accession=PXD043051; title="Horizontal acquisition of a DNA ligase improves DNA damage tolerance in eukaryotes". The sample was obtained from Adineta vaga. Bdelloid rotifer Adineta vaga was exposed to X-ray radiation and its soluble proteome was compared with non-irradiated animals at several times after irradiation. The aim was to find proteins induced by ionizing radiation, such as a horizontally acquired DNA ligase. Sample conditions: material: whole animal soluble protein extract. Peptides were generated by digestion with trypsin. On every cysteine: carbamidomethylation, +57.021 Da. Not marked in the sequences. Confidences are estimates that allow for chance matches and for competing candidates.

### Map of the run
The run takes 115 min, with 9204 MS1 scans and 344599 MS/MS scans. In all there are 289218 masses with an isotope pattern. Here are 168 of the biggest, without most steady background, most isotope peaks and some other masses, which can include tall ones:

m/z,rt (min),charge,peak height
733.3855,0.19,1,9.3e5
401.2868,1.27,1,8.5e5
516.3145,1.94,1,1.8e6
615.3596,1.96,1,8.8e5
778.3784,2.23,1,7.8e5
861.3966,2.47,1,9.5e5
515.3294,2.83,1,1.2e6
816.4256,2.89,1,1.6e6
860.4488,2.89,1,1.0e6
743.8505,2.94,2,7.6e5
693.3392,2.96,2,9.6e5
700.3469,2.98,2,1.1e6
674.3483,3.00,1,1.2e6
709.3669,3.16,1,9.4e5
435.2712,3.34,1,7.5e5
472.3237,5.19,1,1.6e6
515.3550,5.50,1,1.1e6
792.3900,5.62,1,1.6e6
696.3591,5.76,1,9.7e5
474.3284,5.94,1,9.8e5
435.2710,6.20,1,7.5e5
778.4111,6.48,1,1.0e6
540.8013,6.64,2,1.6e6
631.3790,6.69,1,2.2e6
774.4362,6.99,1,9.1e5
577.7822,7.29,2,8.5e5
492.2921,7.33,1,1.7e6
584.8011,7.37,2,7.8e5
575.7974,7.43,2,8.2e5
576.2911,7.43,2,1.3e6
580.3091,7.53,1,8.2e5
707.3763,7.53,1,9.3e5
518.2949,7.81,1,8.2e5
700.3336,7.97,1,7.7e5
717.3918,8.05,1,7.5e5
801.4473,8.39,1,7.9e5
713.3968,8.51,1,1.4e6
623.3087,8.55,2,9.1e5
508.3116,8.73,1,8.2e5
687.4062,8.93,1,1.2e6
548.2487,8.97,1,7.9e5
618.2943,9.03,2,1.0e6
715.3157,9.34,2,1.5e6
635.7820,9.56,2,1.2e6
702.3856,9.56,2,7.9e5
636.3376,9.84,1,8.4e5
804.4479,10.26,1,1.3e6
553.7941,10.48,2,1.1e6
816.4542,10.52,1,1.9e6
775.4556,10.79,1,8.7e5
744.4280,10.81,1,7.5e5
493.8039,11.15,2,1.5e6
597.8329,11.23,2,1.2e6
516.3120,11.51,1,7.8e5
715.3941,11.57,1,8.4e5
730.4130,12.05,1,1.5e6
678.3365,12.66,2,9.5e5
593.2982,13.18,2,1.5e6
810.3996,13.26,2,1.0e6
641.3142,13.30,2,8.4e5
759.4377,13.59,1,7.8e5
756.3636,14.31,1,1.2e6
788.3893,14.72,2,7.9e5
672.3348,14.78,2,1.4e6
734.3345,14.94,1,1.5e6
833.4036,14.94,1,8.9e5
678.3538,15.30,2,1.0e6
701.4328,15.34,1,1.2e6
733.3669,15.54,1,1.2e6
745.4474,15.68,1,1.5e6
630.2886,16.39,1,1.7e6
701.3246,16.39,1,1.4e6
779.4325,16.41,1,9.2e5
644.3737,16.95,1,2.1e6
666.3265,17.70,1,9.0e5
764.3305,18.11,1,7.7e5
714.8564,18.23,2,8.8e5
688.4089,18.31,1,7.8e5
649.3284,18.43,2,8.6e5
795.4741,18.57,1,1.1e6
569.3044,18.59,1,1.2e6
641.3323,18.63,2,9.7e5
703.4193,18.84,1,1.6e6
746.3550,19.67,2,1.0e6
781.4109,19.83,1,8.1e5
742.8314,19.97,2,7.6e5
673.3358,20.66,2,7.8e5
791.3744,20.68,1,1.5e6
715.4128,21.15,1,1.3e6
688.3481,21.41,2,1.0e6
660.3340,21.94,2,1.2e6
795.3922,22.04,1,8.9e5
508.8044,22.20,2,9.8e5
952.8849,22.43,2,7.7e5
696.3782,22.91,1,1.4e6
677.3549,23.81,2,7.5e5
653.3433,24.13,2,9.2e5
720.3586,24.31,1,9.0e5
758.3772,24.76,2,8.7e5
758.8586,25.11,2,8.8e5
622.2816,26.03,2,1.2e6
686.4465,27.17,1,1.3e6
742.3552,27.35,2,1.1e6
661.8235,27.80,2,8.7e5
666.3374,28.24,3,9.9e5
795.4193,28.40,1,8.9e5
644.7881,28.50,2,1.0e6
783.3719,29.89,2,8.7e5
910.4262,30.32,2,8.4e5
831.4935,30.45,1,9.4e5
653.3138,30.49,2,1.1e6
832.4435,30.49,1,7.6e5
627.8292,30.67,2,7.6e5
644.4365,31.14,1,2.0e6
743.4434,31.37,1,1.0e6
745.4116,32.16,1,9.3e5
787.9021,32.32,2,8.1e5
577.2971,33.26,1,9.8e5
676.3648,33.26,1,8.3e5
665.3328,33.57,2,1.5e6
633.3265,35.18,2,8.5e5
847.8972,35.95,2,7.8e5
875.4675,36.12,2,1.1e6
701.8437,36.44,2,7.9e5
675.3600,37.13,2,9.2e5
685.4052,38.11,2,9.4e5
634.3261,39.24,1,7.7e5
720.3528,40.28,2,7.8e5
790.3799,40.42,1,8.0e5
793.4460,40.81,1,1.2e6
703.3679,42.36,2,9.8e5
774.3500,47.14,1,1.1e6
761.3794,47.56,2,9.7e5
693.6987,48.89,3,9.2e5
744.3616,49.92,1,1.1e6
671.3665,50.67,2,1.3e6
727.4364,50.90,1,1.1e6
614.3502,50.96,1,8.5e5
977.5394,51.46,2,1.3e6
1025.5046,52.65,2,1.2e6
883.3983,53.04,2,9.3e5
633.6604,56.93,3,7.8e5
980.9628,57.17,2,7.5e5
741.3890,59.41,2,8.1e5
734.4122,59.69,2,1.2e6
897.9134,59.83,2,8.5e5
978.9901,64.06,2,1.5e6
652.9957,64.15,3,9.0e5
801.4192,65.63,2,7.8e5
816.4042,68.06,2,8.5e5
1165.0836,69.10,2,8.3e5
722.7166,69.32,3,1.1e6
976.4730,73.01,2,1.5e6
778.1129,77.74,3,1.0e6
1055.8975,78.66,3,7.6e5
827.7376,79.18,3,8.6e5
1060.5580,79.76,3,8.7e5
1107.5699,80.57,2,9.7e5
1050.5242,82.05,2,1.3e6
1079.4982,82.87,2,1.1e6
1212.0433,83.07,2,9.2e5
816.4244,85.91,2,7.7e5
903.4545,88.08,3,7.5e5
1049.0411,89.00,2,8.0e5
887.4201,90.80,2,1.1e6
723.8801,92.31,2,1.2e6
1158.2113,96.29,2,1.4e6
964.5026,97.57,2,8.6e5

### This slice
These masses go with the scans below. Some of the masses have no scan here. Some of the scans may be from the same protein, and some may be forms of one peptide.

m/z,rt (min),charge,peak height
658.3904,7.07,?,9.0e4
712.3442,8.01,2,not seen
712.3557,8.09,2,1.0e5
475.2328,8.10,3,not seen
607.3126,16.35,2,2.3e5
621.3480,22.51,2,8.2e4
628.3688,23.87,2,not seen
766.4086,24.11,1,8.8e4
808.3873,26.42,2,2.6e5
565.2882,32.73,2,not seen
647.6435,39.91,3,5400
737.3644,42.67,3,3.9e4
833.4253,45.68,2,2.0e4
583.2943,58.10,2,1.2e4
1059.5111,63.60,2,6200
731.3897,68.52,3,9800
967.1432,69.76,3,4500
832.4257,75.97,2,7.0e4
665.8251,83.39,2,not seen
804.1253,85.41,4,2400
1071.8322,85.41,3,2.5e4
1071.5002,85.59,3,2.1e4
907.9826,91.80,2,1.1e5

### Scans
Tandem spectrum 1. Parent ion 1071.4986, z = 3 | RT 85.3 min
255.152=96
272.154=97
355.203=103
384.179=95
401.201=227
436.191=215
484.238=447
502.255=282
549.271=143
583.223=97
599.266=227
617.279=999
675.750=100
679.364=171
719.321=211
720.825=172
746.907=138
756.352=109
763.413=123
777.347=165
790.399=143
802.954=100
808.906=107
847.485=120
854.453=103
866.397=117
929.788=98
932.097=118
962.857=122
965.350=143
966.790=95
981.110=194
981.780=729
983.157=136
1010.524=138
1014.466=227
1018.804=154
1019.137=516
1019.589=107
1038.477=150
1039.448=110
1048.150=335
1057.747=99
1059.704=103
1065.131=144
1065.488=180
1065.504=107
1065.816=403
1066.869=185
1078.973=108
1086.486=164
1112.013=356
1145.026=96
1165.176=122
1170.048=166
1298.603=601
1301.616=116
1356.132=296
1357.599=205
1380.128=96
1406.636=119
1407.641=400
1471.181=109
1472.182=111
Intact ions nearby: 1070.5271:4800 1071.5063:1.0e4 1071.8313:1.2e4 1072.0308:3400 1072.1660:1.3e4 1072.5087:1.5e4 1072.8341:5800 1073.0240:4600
Top hit: ASIETDPYIFHCLIDHDVCYITLCEK
Assignment confidence: 0.90
Other candidates: none
What each peak is: 617.279 = b6, 1298.603 = y20 2+, 1019.137 = y24 3+ 13C, 484.238 = b5-H2O, 1065.816 = parent-NH3 3+, 1112.013 = y17 2+, 1356.132 = y21 2+, 502.255 = b5, 401.201 = b4, 599.266 = b6-H2O, 1014.466 = b17 2+, 436.191 = y3, 719.321 = y11 2+, 981.110 = y23 3+, 1065.488 = parent-H2O 3+, 1086.486 = y8, 1018.804 = y24 3+, 1038.477 = y16 2+, 549.271 = y4, 763.413 = y6, 1406.636 = y22 2+, 1471.181 = y23 2+, 1380.128 = b23-H2O 2+

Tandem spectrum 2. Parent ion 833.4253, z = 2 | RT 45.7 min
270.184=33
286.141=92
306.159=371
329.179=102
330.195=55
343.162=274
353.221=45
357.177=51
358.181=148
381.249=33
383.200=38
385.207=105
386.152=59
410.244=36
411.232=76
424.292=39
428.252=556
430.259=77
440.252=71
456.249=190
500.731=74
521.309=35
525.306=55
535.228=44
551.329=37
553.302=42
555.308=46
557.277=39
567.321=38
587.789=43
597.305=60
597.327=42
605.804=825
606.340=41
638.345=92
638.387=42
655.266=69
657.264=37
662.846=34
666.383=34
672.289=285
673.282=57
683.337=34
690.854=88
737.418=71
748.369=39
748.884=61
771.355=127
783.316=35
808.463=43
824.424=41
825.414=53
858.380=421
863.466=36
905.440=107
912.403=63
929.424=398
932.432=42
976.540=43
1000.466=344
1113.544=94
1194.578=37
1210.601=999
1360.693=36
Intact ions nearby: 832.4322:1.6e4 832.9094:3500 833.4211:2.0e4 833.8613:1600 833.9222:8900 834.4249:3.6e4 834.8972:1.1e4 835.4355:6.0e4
Top hit: VADGLPLAASVHNDMR
Assignment confidence: 0.99
Other candidates: none
From: Vesicle-trafficking protein SEC22b (BJG266_LOCUS2323, A0A813P4A1, Adineta steineri)
What each peak is: 1210.601 = y11, 605.804 = y11 2+, 428.252 = a5, 858.380 = y7, 929.424 = y8, 306.159 = y2, 1000.466 = y9, 672.289 = y5, 343.162 = b4, 456.249 = b5, 771.355 = y6, 1113.544 = y10, 286.141 = b3, 690.854 = y13 2+, 500.731 = y9 2+, 440.252 = internal PLAAS, 737.418 = b8, 655.266 = y5-NH3, 912.403 = y8-NH3, 525.306 = a6, 357.177 = internal ADGL, 353.221 = internal PLAA, 535.228 = y4, 976.540 = b11-H2O, 808.463 = b9, 638.387 = a7, 553.302 = b6, 824.424 = parent-H2O 2+, 557.277 = y10 2+, 748.369 = y14 2+, 1360.693 = b14, 666.383 = b7, 381.249 = internal GLPL

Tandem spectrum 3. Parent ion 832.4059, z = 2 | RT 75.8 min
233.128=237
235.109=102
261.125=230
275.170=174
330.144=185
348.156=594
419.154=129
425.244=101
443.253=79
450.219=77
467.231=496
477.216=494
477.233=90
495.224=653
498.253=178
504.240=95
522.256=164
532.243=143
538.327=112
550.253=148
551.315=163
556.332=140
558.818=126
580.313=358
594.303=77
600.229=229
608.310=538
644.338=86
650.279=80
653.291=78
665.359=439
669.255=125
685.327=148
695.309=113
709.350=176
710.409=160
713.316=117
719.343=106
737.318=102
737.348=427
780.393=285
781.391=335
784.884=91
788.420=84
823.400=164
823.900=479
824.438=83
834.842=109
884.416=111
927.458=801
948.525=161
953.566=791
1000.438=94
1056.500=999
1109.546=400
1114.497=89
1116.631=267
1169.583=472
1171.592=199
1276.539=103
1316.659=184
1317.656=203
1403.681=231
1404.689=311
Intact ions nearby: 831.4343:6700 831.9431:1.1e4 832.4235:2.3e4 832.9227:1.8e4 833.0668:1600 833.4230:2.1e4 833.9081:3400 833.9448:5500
Top hit: PYSFIEFDNYIQK
Assignment confidence: 0.99
Other candidates: none
From: Vesicle-trafficking protein SEC22b (BJG266_LOCUS2323, A0A813P4A1, Adineta steineri)
What each peak is: 1056.500 = y8, 927.458 = y7, 495.224 = b4, 348.156 = b3, 608.310 = b5, 467.231 = a4, 477.216 = b4-H2O, 823.900 = parent-NH3 2+, 1169.583 = y9, 665.359 = y5, 737.348 = b6, 580.313 = a5, 1404.689 = y11 13C, 780.393 = y6, 233.128 = a2, 1403.681 = y11, 261.125 = b2, 1317.656 = y10 13C, 330.144 = b3-H2O, 1316.659 = y10, 275.170 = y2, 823.400 = parent-H2O 2+, 551.315 = y4, 884.416 = b7, 719.343 = b6-H2O, 1276.539 = b10, 235.109 = internal SF, 477.233 = internal SFIE

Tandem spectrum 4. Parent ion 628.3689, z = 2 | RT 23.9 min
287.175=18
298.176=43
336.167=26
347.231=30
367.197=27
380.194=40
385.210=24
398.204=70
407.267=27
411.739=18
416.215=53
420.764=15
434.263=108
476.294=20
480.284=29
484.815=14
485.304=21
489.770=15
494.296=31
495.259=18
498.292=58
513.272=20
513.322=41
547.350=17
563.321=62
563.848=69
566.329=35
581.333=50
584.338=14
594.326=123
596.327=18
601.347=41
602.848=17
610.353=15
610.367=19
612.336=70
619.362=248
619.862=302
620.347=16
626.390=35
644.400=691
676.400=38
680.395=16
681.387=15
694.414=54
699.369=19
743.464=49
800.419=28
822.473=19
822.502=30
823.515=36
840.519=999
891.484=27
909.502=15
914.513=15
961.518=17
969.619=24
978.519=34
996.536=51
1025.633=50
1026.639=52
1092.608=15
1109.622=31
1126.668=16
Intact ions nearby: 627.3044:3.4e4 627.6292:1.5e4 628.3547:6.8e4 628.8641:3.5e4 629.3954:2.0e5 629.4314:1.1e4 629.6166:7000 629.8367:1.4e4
Top hit: not identified

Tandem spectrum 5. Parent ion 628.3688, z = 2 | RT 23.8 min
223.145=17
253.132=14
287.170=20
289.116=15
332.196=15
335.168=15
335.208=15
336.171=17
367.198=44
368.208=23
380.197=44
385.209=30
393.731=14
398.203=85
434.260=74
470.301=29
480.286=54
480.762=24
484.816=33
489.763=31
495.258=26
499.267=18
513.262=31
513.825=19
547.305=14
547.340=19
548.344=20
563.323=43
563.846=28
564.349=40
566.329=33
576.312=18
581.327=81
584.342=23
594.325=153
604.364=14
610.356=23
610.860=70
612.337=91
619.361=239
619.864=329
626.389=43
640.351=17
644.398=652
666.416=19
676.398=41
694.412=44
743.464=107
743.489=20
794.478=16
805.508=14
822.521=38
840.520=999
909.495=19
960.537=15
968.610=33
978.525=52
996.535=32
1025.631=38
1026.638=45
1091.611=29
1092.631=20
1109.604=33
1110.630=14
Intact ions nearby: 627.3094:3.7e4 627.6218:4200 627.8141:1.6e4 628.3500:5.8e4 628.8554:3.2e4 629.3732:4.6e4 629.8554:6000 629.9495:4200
Top hit: E[Methyl]SGKPVPLSSIK
Assignment confidence: 0.70
Other candidates: none
From: Large ribosomal subunit protein eL21 (EDS130_LOCUS15674, A0A814HXF5, Adineta ricciae), if the peptide is right
What each peak is: 840.520 = y8, 644.398 = y6, 619.864 = parent-NH3 2+, 619.361 = parent-H2O 2+, 594.325 = b6-H2O, 743.464 = y7, 612.337 = b6, 398.203 = b4-H2O, 581.327 = internal PVPLSS, 434.260 = y4, 978.525 = b10-H2O, 1026.638 = y10 13C, 626.389 = y6-H2O, 822.521 = y8-H2O, 1025.631 = y10, 968.610 = y9, 1109.604 = b11, 484.816 = y9 2+, 996.535 = b10, 489.763 = b10-H2O 2+, 513.262 = b5, 385.209 = internal PLSS, 1091.611 = b11-H2O, 495.258 = b5-H2O, 584.342 = a6, 547.340 = y5, 909.495 = b9

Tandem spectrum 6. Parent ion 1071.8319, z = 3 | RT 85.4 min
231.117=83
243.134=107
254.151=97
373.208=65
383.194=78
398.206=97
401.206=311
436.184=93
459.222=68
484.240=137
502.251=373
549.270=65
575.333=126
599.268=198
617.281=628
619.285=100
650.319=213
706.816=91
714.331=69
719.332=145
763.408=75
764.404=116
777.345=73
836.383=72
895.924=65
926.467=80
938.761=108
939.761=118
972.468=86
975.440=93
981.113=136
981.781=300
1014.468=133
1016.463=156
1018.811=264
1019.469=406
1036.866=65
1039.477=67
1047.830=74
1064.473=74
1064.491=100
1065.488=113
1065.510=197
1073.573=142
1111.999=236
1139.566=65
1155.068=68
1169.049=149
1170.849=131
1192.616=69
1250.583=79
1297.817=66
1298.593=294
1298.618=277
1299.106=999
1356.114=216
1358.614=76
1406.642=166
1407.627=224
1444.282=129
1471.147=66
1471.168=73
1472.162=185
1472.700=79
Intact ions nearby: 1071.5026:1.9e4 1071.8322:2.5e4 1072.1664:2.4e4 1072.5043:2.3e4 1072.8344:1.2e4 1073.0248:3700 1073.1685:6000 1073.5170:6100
Top hit: ASIETDPYIFHCLIDHDVCYITLCEK with an M+1 precursor
Assignment confidence: 0.85
Other candidates: none
What each peak is: 1299.106 = y20 2+ 13C, 617.281 = b6, 502.251 = b5, 401.206 = b4, 1298.593 = y20 2+, 1018.811 = y24 3+, 1111.999 = y17 2+, 1356.114 = y21 2+, 650.319 = y5, 599.268 = b6-H2O, 1406.642 = y22 2+, 719.332 = y11 2+, 484.240 = b5-H2O, 981.113 = y23 3+, 1014.468 = b17 2+, 764.404 = y6 13C, 1065.488 = parent-H2O 3+, 254.151 = b3-H2O, 436.184 = y3, 972.468 = b9-H2O, 926.467 = y7, 383.194 = b4-H2O, 763.408 = y6, 1471.168 = y23 2+, 714.331 = b7, 549.270 = y4, 373.208 = a4

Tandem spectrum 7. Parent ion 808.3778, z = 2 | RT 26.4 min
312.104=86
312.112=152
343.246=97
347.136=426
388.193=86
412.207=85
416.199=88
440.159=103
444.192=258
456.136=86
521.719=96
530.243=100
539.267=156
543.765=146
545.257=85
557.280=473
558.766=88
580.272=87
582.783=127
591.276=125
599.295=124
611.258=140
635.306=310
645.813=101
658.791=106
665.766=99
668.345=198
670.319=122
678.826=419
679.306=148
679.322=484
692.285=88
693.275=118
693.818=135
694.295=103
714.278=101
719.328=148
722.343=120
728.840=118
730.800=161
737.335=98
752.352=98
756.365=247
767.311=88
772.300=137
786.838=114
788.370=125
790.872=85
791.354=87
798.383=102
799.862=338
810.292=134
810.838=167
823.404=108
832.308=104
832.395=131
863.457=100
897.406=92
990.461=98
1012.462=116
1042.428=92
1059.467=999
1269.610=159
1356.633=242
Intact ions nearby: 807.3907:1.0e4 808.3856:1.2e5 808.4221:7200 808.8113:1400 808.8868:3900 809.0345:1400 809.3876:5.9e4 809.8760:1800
Top hit: MQSPIPDQQQNDSK
Assignment confidence: 0.90
Other candidates: none
From: Uncharacterized protein (XAT740_LOCUS18392, A0A814P271, Adineta ricciae)
What each peak is: 1059.467 = y9, 679.322 = y12 2+ 13C, 557.280 = b5, 347.136 = b3, 678.826 = y12 2+, 799.862 = parent-NH3 2+, 635.306 = y11 2+, 444.192 = b4, 1356.633 = y12, 1269.610 = y11, 539.267 = b5-H2O, 719.328 = y6, 591.276 = y5, 670.319 = y12-NH3 2+, 530.243 = y9 2+, 521.719 = y9-NH3 2+, 897.406 = b8, 1042.428 = y9-NH3, 416.199 = a4

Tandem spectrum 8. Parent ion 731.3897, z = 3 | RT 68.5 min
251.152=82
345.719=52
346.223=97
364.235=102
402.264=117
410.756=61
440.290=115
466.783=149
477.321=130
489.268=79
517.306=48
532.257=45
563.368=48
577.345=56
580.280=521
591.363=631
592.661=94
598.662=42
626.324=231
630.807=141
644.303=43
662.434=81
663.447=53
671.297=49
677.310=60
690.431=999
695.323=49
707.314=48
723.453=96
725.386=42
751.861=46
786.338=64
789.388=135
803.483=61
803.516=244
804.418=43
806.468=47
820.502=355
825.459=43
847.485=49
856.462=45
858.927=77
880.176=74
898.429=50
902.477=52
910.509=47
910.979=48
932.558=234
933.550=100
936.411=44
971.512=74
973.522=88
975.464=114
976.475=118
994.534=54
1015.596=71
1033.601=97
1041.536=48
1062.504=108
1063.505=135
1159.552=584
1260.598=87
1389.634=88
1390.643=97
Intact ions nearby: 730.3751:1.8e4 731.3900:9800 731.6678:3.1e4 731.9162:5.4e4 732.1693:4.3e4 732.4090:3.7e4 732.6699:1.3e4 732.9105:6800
Top hit: HLIINVIETPSWYHNIDK
Assignment confidence: 0.99
Other candidates: none
From: Peptide-methionine (R)-S-oxide reductase (B3G3X0, Adineta vaga)
What each peak is: 690.431 = b6, 591.363 = b5, 1159.552 = y9, 580.280 = y9 2+, 803.516 = b7, 932.558 = b8, 626.324 = y5, 466.783 = b8 2+, 630.807 = y10 2+, 789.388 = y6, 1063.505 = y8 13C, 477.321 = b4, 976.475 = y7 13C, 402.264 = b7 2+, 440.290 = internal IINV, 975.464 = y7, 1062.504 = y8, 364.235 = b3, 346.223 = b3-H2O, 1033.601 = b9, 1390.643 = y11 13C, 1389.634 = y11, 1260.598 = y10, 251.152 = b2, 662.434 = a6, 489.268 = y4, 971.512 = y16 2+, 1015.596 = b9-H2O, 345.719 = b6 2+, 695.323 = y11 2+, 671.297 = internal PSWYH, 517.306 = b9 2+, 563.368 = a5, 751.861 = y12 2+, 725.386 = parent-H2O 3+

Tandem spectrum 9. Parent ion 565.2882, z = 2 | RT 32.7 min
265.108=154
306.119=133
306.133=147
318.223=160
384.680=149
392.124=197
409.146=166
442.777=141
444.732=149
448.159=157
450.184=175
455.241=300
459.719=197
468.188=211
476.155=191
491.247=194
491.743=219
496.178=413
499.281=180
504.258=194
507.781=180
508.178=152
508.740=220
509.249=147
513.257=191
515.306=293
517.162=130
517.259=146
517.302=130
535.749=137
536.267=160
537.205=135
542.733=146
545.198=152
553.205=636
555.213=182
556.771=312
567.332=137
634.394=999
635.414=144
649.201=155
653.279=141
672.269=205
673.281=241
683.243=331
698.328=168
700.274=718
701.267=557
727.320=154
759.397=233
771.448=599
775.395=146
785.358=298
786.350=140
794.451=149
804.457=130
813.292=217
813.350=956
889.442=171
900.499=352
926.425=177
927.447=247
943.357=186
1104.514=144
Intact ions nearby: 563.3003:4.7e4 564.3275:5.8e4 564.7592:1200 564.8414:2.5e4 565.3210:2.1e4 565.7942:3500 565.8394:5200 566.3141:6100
Top hit: DNEHGFILGK
Assignment confidence: 0.99
Other candidates: none
From: Myosin N-terminal SH3-like domain-containing protein (KXQ929_LOCUS1046, A0A818ID77, Adineta steineri)
What each peak is: 634.394 = y6, 813.350 = b7, 700.274 = b6, 553.205 = b5, 771.448 = y7, 496.178 = b4, 900.499 = y8, 683.243 = b6-NH3, 556.771 = parent-NH3 2+, 455.241 = internal HGFI, 785.358 = a7, 468.188 = a4, 507.781 = y9 2+, 926.425 = b8

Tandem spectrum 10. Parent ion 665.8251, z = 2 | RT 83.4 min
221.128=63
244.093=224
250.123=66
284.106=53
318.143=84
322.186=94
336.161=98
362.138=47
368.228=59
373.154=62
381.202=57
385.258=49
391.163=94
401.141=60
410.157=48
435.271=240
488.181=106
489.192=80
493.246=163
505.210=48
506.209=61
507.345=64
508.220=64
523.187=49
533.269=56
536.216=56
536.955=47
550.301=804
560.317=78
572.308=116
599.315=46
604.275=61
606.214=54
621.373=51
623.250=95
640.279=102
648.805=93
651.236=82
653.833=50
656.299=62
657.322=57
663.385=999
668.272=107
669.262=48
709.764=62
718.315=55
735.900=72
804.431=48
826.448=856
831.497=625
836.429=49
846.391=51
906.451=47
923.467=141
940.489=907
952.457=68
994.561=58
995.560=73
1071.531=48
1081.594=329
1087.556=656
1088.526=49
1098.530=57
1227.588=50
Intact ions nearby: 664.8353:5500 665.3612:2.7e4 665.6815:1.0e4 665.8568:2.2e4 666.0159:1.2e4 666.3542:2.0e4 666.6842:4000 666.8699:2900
Top hit: DQFNYIDLFR
Assignment confidence: 0.99
Other candidates: none
From: EF-hand domain-containing protein (XAT740_LOCUS13408, A0A814H636, Adineta ricciae)
What each peak is: 663.385 = y5, 940.489 = y7, 826.448 = y6, 550.301 = y4, 1087.556 = y8, 435.271 = y3, 244.093 = b2, 923.467 = y7-NH3, 668.272 = b5, 488.181 = b4-NH3, 640.279 = a5, 391.163 = b3, 322.186 = y2, 651.236 = b5-NH3, 373.154 = b3-H2O, 657.322 = parent-NH3 2+, 533.269 = y4-NH3, 505.210 = b4, 599.315 = y9-H2O 2+

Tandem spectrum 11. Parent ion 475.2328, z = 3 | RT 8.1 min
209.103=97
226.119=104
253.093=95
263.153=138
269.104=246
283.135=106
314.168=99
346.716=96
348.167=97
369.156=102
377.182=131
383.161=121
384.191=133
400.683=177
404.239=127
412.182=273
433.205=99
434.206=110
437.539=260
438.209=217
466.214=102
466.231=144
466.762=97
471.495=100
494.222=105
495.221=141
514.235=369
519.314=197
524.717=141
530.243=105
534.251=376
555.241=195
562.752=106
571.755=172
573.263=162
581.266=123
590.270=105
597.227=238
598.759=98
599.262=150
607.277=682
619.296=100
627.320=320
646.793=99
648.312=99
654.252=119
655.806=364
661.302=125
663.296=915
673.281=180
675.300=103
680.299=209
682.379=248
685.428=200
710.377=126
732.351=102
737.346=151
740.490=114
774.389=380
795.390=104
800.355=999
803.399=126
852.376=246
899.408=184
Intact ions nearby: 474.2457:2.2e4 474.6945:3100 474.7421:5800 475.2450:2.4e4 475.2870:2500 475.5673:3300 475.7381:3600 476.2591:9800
Top hit: IPANEVHETNDGK
Assignment confidence: 0.99
Other candidates: none
From: Eukaryotic translation initiation factor 3 subunit G (EDS130_LOCUS20794, A0A814Q7G6, Adineta ricciae)
What each peak is: 800.355 = y7, 663.296 = y6, 607.277 = y11 2+, 534.251 = y5, 655.806 = y12 2+, 412.182 = internal PANE, 437.539 = y12 3+, 899.408 = y8, 400.683 = y7 2+, 571.755 = y10 2+, 495.221 = internal EVHE, 562.752 = y10-H2O 2+, 648.312 = internal PANEVH, 433.205 = y4, 646.793 = y12-H2O 2+, 598.759 = y11-NH3 2+

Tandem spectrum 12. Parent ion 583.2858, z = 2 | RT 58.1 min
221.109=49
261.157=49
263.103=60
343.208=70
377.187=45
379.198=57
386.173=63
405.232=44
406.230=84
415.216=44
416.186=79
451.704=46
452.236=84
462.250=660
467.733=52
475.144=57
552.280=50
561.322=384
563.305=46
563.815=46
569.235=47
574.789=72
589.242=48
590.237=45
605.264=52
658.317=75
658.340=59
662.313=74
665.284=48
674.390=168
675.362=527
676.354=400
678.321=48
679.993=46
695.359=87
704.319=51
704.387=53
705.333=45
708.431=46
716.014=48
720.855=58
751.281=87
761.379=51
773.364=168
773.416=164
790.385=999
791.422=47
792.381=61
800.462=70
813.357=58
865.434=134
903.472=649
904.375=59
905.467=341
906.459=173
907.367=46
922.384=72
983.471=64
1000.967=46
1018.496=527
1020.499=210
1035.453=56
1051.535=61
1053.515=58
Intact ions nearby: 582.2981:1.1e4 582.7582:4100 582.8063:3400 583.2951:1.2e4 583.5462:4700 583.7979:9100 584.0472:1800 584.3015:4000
Top hit: FDLDNVGMVR
Assignment confidence: 0.99
Other candidates: none
From: EF-hand domain-containing protein (XAT740_LOCUS13408, A0A814H636, Adineta ricciae)
What each peak is: 790.385 = y7, 462.250 = y4, 903.472 = y8, 675.362 = y6, 1018.496 = y9, 561.322 = y5, 773.364 = y7-NH3, 452.236 = y8 2+, 263.103 = b2, 658.340 = y6-NH3, 605.264 = b5, 704.319 = b6, 405.232 = y3

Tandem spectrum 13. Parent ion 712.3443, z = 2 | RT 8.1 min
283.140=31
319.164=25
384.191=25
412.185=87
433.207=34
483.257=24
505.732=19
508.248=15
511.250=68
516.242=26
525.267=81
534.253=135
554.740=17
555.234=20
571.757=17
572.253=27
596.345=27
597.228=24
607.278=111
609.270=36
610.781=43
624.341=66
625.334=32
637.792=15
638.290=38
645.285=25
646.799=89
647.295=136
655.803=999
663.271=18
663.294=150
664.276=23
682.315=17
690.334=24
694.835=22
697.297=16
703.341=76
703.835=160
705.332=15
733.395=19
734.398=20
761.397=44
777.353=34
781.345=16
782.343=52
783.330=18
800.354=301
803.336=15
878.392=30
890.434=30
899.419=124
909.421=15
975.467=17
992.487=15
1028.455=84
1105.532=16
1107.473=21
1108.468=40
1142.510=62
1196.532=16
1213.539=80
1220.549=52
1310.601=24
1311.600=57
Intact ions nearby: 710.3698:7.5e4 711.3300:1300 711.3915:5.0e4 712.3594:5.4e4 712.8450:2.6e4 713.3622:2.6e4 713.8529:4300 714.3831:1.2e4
The same neutral mass as scan 11, at another charge and at about the same time. Recurring here: scan 11's y4, y5, y6, y7, y8, y10 2+, y11 2+ and y12 2+.
Top hit: IPANEVHETNDGK
Assignment confidence: 0.99
Other candidates: none
From: Eukaryotic translation initiation factor 3 subunit G (EDS130_LOCUS20794, A0A814Q7G6, Adineta ricciae)
What each peak is: 655.803 = y12 2+, 800.354 = y7, 703.835 = parent-NH3 2+, 663.294 = y6, 647.295 = y12-NH3 2+, 534.253 = y5, 899.419 = y8, 607.278 = y11 2+, 646.799 = y12-H2O 2+, 412.185 = internal PANE, 1028.455 = y9, 525.267 = b5, 1213.539 = y11, 703.341 = parent-H2O 2+, 511.250 = internal PANEV, 624.341 = b6, 1142.510 = y10, 1220.549 = b11, 782.343 = y7-H2O, 761.397 = b7, 610.781 = b11 2+, 433.207 = y4, 283.140 = internal PAN, 890.434 = b8, 596.345 = a6, 516.242 = y5-H2O, 319.164 = y3, 645.285 = y6-H2O, 1310.601 = y12, 505.732 = y9-H2O 2+, 733.395 = a7, 783.330 = y7-NH3, 571.757 = y10 2+, 1196.532 = y11-NH3, 1105.532 = b10, 508.248 = b5-NH3

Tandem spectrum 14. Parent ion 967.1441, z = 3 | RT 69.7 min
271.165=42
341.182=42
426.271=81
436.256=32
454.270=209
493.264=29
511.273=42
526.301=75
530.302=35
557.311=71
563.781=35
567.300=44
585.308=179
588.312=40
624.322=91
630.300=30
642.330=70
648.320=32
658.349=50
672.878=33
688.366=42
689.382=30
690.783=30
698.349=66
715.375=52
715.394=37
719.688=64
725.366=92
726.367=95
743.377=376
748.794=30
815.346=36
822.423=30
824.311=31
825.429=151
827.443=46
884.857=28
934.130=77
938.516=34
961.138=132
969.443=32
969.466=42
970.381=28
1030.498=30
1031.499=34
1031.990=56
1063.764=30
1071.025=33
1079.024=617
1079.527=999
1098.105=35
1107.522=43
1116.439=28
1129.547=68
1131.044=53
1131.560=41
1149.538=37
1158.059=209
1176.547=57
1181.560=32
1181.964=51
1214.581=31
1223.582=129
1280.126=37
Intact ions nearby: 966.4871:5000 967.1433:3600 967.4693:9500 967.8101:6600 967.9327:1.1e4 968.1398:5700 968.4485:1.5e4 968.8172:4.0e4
Top hit: TPAALMGTPPGMSQSEYELIHSAQVQR
Assignment confidence: 0.90
Other candidates: none
From: Uncharacterized protein (XAT740_LOCUS18392, A0A814P271, Adineta ricciae)
What each peak is: 1079.527 = y19 2+ 13C, 1079.024 = y19 2+, 743.377 = b8, 454.270 = b5, 1158.059 = y21 2+, 585.308 = b6, 825.429 = y7, 961.138 = parent-H2O 3+, 1223.582 = y22 2+, 725.366 = b8-H2O, 624.322 = b7-H2O, 426.271 = a5, 526.301 = y9 2+, 557.311 = a6, 642.330 = b7, 1129.547 = y20 2+, 1176.547 = b23-H2O 2+, 567.300 = b6-H2O, 1107.522 = b12-H2O, 688.366 = y6, 341.182 = b4, 1149.538 = y21-NH3 2+, 1280.126 = y23 2+, 530.302 = y4, 938.516 = y8, 436.256 = b5-H2O, 1214.581 = y22-H2O 2+, 822.423 = b9-H2O, 1030.498 = y18 2+

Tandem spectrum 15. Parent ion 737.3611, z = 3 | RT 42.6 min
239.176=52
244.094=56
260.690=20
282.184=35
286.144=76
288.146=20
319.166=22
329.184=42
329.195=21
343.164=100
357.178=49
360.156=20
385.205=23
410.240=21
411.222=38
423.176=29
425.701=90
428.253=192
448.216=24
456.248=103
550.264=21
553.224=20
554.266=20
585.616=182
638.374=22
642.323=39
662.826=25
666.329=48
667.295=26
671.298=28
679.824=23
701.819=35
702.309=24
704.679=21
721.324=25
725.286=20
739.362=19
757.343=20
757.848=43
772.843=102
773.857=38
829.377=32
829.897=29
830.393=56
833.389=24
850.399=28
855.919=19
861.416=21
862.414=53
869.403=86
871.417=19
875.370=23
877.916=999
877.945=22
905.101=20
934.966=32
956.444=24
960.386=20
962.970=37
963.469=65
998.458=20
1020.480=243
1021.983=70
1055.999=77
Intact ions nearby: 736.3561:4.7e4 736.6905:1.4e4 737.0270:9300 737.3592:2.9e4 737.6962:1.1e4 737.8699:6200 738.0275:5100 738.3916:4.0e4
Top hit: unassigned

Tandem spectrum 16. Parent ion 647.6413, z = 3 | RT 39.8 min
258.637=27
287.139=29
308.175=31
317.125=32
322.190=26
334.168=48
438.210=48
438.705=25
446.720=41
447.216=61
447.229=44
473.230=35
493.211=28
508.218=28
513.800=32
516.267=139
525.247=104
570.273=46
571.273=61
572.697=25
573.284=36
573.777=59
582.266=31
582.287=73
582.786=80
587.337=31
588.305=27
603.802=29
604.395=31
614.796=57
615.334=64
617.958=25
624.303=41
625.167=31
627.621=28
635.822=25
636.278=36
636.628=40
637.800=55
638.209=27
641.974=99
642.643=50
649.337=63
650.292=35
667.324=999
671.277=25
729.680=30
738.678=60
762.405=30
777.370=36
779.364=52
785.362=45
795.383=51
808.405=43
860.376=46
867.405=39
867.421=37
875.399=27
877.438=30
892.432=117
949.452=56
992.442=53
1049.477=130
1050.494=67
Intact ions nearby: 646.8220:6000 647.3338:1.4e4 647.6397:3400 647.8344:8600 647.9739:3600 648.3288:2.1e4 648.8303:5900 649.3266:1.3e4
Top hit: AHLGHVFDDGPQPTYMR
Assignment confidence: 0.99
Other candidates: none
From: Peptide-methionine (R)-S-oxide reductase (B3G3X0, Adineta vaga)
What each peak is: 667.324 = y5, 516.267 = b5, 1049.477 = b10, 892.432 = y7, 525.247 = b10 2+, 641.974 = parent-NH3 3+, 615.334 = b6, 573.777 = b11 2+, 949.452 = y8, 637.800 = b12 2+, 992.442 = b9, 795.383 = y6, 438.210 = y7-NH3 2+, 334.168 = y5 2+, 570.273 = y4, 446.720 = y7 2+, 777.370 = y6-H2O, 650.292 = y5-NH3, 308.175 = b6 2+, 762.405 = b7, 877.438 = b8, 493.211 = internal PTYM, 875.399 = y7-NH3, 258.637 = b5 2+, 322.190 = b3

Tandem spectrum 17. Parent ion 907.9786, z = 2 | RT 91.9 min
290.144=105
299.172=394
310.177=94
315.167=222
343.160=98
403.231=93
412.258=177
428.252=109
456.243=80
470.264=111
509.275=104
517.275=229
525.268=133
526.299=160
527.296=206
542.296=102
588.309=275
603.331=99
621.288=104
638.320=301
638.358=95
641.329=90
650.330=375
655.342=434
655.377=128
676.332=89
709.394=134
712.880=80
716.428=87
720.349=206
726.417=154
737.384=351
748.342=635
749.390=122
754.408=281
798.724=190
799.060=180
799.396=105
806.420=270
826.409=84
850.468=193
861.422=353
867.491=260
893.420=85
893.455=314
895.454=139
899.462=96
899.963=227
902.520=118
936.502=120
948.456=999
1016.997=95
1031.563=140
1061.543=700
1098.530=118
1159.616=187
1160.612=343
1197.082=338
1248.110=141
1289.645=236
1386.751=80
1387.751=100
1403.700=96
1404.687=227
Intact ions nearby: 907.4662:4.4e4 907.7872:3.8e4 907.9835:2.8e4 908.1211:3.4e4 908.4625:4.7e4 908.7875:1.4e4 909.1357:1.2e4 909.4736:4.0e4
Top hit: ANLLNEVLSLCANIDR
Assignment confidence: 0.99
Other candidates: none
From: Uncharacterized protein (XAT740_LOCUS18392, A0A814P271, Adineta ricciae)
What each peak is: 948.456 = y8, 1061.543 = y9, 748.342 = y6, 655.342 = b6, 299.172 = b3, 861.422 = y7, 737.384 = b7-NH3, 1160.612 = y10, 638.320 = b6-NH3, 754.408 = b7, 588.309 = y5, 806.420 = y14-H2O 2+, 867.491 = b8, 1289.645 = y11, 517.275 = y4, 850.468 = b8-NH3, 412.258 = b4, 526.299 = b5, 726.417 = a7, 470.264 = internal LLNE, 290.144 = y2, 509.275 = b5-NH3, 343.160 = internal NEV, 899.462 = parent-NH3 2+, 1403.700 = y12, 403.231 = y3, 456.243 = internal LNEV

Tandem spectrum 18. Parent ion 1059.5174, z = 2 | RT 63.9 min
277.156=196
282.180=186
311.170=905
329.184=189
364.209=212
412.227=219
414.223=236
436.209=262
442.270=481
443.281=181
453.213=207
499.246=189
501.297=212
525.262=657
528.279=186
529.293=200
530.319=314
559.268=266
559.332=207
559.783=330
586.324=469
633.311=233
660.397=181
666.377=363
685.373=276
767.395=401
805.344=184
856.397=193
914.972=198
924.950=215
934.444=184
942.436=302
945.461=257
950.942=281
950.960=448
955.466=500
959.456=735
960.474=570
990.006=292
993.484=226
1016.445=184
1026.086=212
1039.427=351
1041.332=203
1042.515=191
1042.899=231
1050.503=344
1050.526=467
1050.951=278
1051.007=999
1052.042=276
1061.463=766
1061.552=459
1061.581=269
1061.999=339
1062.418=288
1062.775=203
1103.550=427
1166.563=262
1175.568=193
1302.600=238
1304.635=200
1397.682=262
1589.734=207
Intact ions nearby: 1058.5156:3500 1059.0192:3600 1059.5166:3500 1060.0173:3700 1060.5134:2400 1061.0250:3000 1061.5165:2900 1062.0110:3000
Top hit: VTQLSGTEEAFTSELYTNK
Assignment confidence: 0.99
Other candidates: none
From: Peptide-methionine (R)-S-oxide reductase (B3G3X0, Adineta vaga)
What each peak is: 1051.007 = parent-NH3 2+, 311.170 = b3-H2O, 959.456 = y17 2+, 525.262 = y4, 955.466 = y8, 442.270 = b4, 586.324 = b6, 767.395 = y6, 1050.503 = parent-H2O 2+, 950.942 = y17-NH3 2+, 945.461 = b9, 1302.600 = y11, 1589.734 = y14, 529.293 = b5, 329.184 = b3

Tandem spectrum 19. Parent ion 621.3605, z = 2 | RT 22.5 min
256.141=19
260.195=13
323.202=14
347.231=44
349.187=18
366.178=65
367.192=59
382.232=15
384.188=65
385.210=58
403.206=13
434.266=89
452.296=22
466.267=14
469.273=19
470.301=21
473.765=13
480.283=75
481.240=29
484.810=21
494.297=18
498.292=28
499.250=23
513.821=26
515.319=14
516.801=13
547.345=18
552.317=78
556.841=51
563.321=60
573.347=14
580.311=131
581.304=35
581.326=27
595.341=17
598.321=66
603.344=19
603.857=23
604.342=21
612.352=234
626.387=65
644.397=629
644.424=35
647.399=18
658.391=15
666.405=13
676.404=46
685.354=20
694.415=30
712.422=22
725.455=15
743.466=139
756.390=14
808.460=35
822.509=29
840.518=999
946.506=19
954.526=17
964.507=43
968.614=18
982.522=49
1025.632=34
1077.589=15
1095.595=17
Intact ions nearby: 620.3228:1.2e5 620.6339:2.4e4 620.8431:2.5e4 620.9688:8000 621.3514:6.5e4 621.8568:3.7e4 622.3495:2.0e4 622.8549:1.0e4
Top hit: ESGKPVPLSSIK
Assignment confidence: 0.99
Other candidates: none
From: Large ribosomal subunit protein eL21 (EDS130_LOCUS15674, A0A814HXF5, Adineta ricciae)
What each peak is: 840.518 = y8, 644.397 = y6, 612.352 = parent-H2O 2+, 743.466 = y7, 580.311 = b6-H2O, 434.266 = y4, 598.321 = b6, 626.387 = y6-H2O, 384.188 = b4-H2O, 385.210 = internal PLSS, 556.841 = y11 2+, 982.522 = b10, 347.231 = y3, 964.507 = b10-H2O, 808.460 = b8, 1025.632 = y10, 822.509 = y8-H2O, 481.240 = b5-H2O, 498.292 = internal PLSSI, 581.326 = internal PVPLSS, 499.250 = b5, 484.810 = y9 2+, 547.345 = y5, 494.297 = internal PVPLS, 968.614 = y9, 954.526 = a10, 1095.595 = b11, 1077.589 = b11-H2O, 725.455 = y7-H2O, 260.195 = y2

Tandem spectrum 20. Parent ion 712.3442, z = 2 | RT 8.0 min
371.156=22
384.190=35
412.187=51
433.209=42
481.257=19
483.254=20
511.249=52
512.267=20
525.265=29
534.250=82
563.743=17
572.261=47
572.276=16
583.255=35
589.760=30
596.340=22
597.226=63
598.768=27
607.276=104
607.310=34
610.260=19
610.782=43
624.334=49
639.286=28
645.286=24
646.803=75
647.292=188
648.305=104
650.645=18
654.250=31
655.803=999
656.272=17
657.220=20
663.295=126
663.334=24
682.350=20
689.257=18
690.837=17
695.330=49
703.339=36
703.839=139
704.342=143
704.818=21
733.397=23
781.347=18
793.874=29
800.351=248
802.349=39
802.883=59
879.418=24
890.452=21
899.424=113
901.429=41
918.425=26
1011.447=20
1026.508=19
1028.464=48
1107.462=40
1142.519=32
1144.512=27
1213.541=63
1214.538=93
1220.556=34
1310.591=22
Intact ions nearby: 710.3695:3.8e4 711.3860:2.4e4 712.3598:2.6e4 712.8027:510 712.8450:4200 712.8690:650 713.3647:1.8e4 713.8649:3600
The same precursor as scan 13 and at about the same time. Shared peaks include that scan's y7, y8, y9, y10, y11, y11 2+, y12 and y12 2+.
Top hit: IPANEVHETNDGK
Assignment confidence: 0.99
Other candidates: none
From: Eukaryotic translation initiation factor 3 subunit G (EDS130_LOCUS20794, A0A814Q7G6, Adineta ricciae)
What each peak is: 655.803 = y12 2+, 800.351 = y7, 647.292 = y12-NH3 2+, 704.342 = parent-NH3 2+ 13C, 703.839 = parent-NH3 2+, 663.295 = y6, 899.424 = y8, 607.276 = y11 2+, 648.305 = internal PANEVH, 1214.538 = y11 13C, 534.250 = y5, 646.803 = y12-H2O 2+, 1213.541 = y11, 511.249 = internal PANEV, 624.334 = b6, 1028.464 = y9, 610.782 = b11 2+, 433.209 = y4, 703.339 = parent-H2O 2+, 1220.556 = b11, 607.310 = b6-NH3, 1142.519 = y10, 525.265 = b5, 639.286 = b12 2+, 598.768 = y11-NH3 2+, 645.286 = y6-H2O, 1310.591 = y12, 596.340 = a6, 890.452 = b8, 1011.447 = y9-NH3

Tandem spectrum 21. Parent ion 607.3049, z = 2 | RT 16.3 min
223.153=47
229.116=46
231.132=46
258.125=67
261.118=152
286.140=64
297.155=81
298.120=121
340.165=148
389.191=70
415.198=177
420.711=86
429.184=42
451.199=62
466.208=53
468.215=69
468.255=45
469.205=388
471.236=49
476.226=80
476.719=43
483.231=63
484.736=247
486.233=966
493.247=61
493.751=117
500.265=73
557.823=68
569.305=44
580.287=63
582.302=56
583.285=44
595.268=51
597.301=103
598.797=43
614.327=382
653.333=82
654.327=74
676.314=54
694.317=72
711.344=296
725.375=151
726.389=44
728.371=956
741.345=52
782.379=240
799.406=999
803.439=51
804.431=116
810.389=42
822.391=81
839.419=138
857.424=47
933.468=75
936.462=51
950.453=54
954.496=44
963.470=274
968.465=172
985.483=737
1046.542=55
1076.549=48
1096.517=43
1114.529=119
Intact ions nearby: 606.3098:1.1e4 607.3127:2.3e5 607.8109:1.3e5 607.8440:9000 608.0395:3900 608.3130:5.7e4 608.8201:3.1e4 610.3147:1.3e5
Top hit: VEWANKPQNQ
Assignment confidence: 0.99
Other candidates: none
From: Eukaryotic translation initiation factor 3 subunit G (EDS130_LOCUS20794, A0A814Q7G6, Adineta ricciae)
What each peak is: 799.406 = y7, 486.233 = b4, 728.371 = b6, 985.483 = y8, 469.205 = y4-NH3, 614.327 = y5, 711.344 = b6-NH3, 484.736 = y8-NH3 2+, 782.379 = y7-NH3, 415.198 = b3, 968.465 = y8-NH3, 261.118 = y2, 1114.529 = y9, 597.301 = y5-NH3, 258.125 = internal WA, 493.247 = y8 2+, 936.462 = b8-NH3, 229.116 = b2, 468.255 = internal NKPQ, 598.797 = parent-NH3 2+, 1096.517 = y9-H2O

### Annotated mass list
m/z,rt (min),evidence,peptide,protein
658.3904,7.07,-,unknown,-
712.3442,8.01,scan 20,IPANEVHETNDGK,Eukaryotic translation initiation factor 3 subunit G (A0A814Q7G6)
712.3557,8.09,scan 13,IPANEVHETNDGK,Eukaryotic translation initiation factor 3 subunit G (A0A814Q7G6)
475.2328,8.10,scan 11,IPANEVHETNDGK,Eukaryotic translation initiation factor 3 subunit G (A0A814Q7G6)
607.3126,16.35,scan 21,VEWANKPQNQ,Eukaryotic translation initiation factor 3 subunit G (A0A814Q7G6)
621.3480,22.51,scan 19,ESGKPVPLSSIK,Large ribosomal subunit protein eL21 (A0A814HXF5)
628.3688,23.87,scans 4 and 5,E[Methyl]SGKPVPLSSIK (uncertain),"Large ribosomal subunit protein eL21 (A0A814HXF5), if the peptide is right"
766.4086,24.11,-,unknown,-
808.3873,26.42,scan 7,MQSPIPDQQQNDSK,Uncharacterized protein (A0A814P271)
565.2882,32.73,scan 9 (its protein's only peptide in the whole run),DNEHGFILGK,Myosin N-terminal SH3-like domain-containing protein (A0A818ID77) (rests on one peptide)
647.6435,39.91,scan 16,AHLGHVFDDGPQPTYMR,Peptide-methionine (R)-S-oxide reductase (B3G3X0)
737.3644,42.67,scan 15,unknown,-
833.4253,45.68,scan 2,VADGLPLAASVHNDMR,Vesicle-trafficking protein SEC22b (A0A813P4A1)
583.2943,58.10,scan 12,FDLDNVGMVR,EF-hand domain-containing protein (A0A814H636)
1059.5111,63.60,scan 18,VTQLSGTEEAFTSELYTNK,Peptide-methionine (R)-S-oxide reductase (B3G3X0)
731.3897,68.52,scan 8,HLIINVIETPSWYHNIDK,Peptide-methionine (R)-S-oxide reductase (B3G3X0)
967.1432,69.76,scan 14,TPAALMGTPPGMSQSEYELIHSAQVQR,Uncharacterized protein (A0A814P271)
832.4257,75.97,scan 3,PYSFIEFDNYIQK,Vesicle-trafficking protein SEC22b (A0A813P4A1)
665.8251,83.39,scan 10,DQFNYIDLFR,EF-hand domain-containing protein (A0A814H636)
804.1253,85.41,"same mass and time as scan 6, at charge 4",ASIETDPYIFHCLIDHDVCYITLCEK with an M+1 precursor,-
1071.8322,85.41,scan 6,ASIETDPYIFHCLIDHDVCYITLCEK with an M+1 precursor,-
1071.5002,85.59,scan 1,ASIETDPYIFHCLIDHDVCYITLCEK,-
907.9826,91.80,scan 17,ANLLNEVLSLCANIDR,Uncharacterized protein (A0A814P271)

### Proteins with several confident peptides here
- Scans 2 and 3: 2 peptides of Vesicle-trafficking protein SEC22b (BJG266_LOCUS2323, A0A813P4A1, Adineta steineri). These scans cover residues 10-25 and 111-123 of its 218 residues.
- Scans 7, 14 and 17: 3 peptides of Uncharacterized protein (XAT740_LOCUS18392, A0A814P271, Adineta ricciae). These scans cover residues 120-146, 252-267 and 315-328 of its 378 residues.
- Scans 8, 16 and 18: 3 peptides of Peptide-methionine (R)-S-oxide reductase (B3G3X0, Adineta vaga). These scans cover residues 114-131, 139-157 and 218-234 of its 252 residues.
- Scans 10 and 12: 2 peptides of EF-hand domain-containing protein (XAT740_LOCUS13408, A0A814H636, Adineta ricciae). These scans cover residues 270-279 and 944-953 of its 961 residues.
- Scans 11, 13, 20 and 21: 2 peptides of Eukaryotic translation initiation factor 3 subunit G (EDS130_LOCUS20794, A0A814Q7G6, Adineta ricciae). These scans cover residues 18-30 and 298-307 of its 307 residues.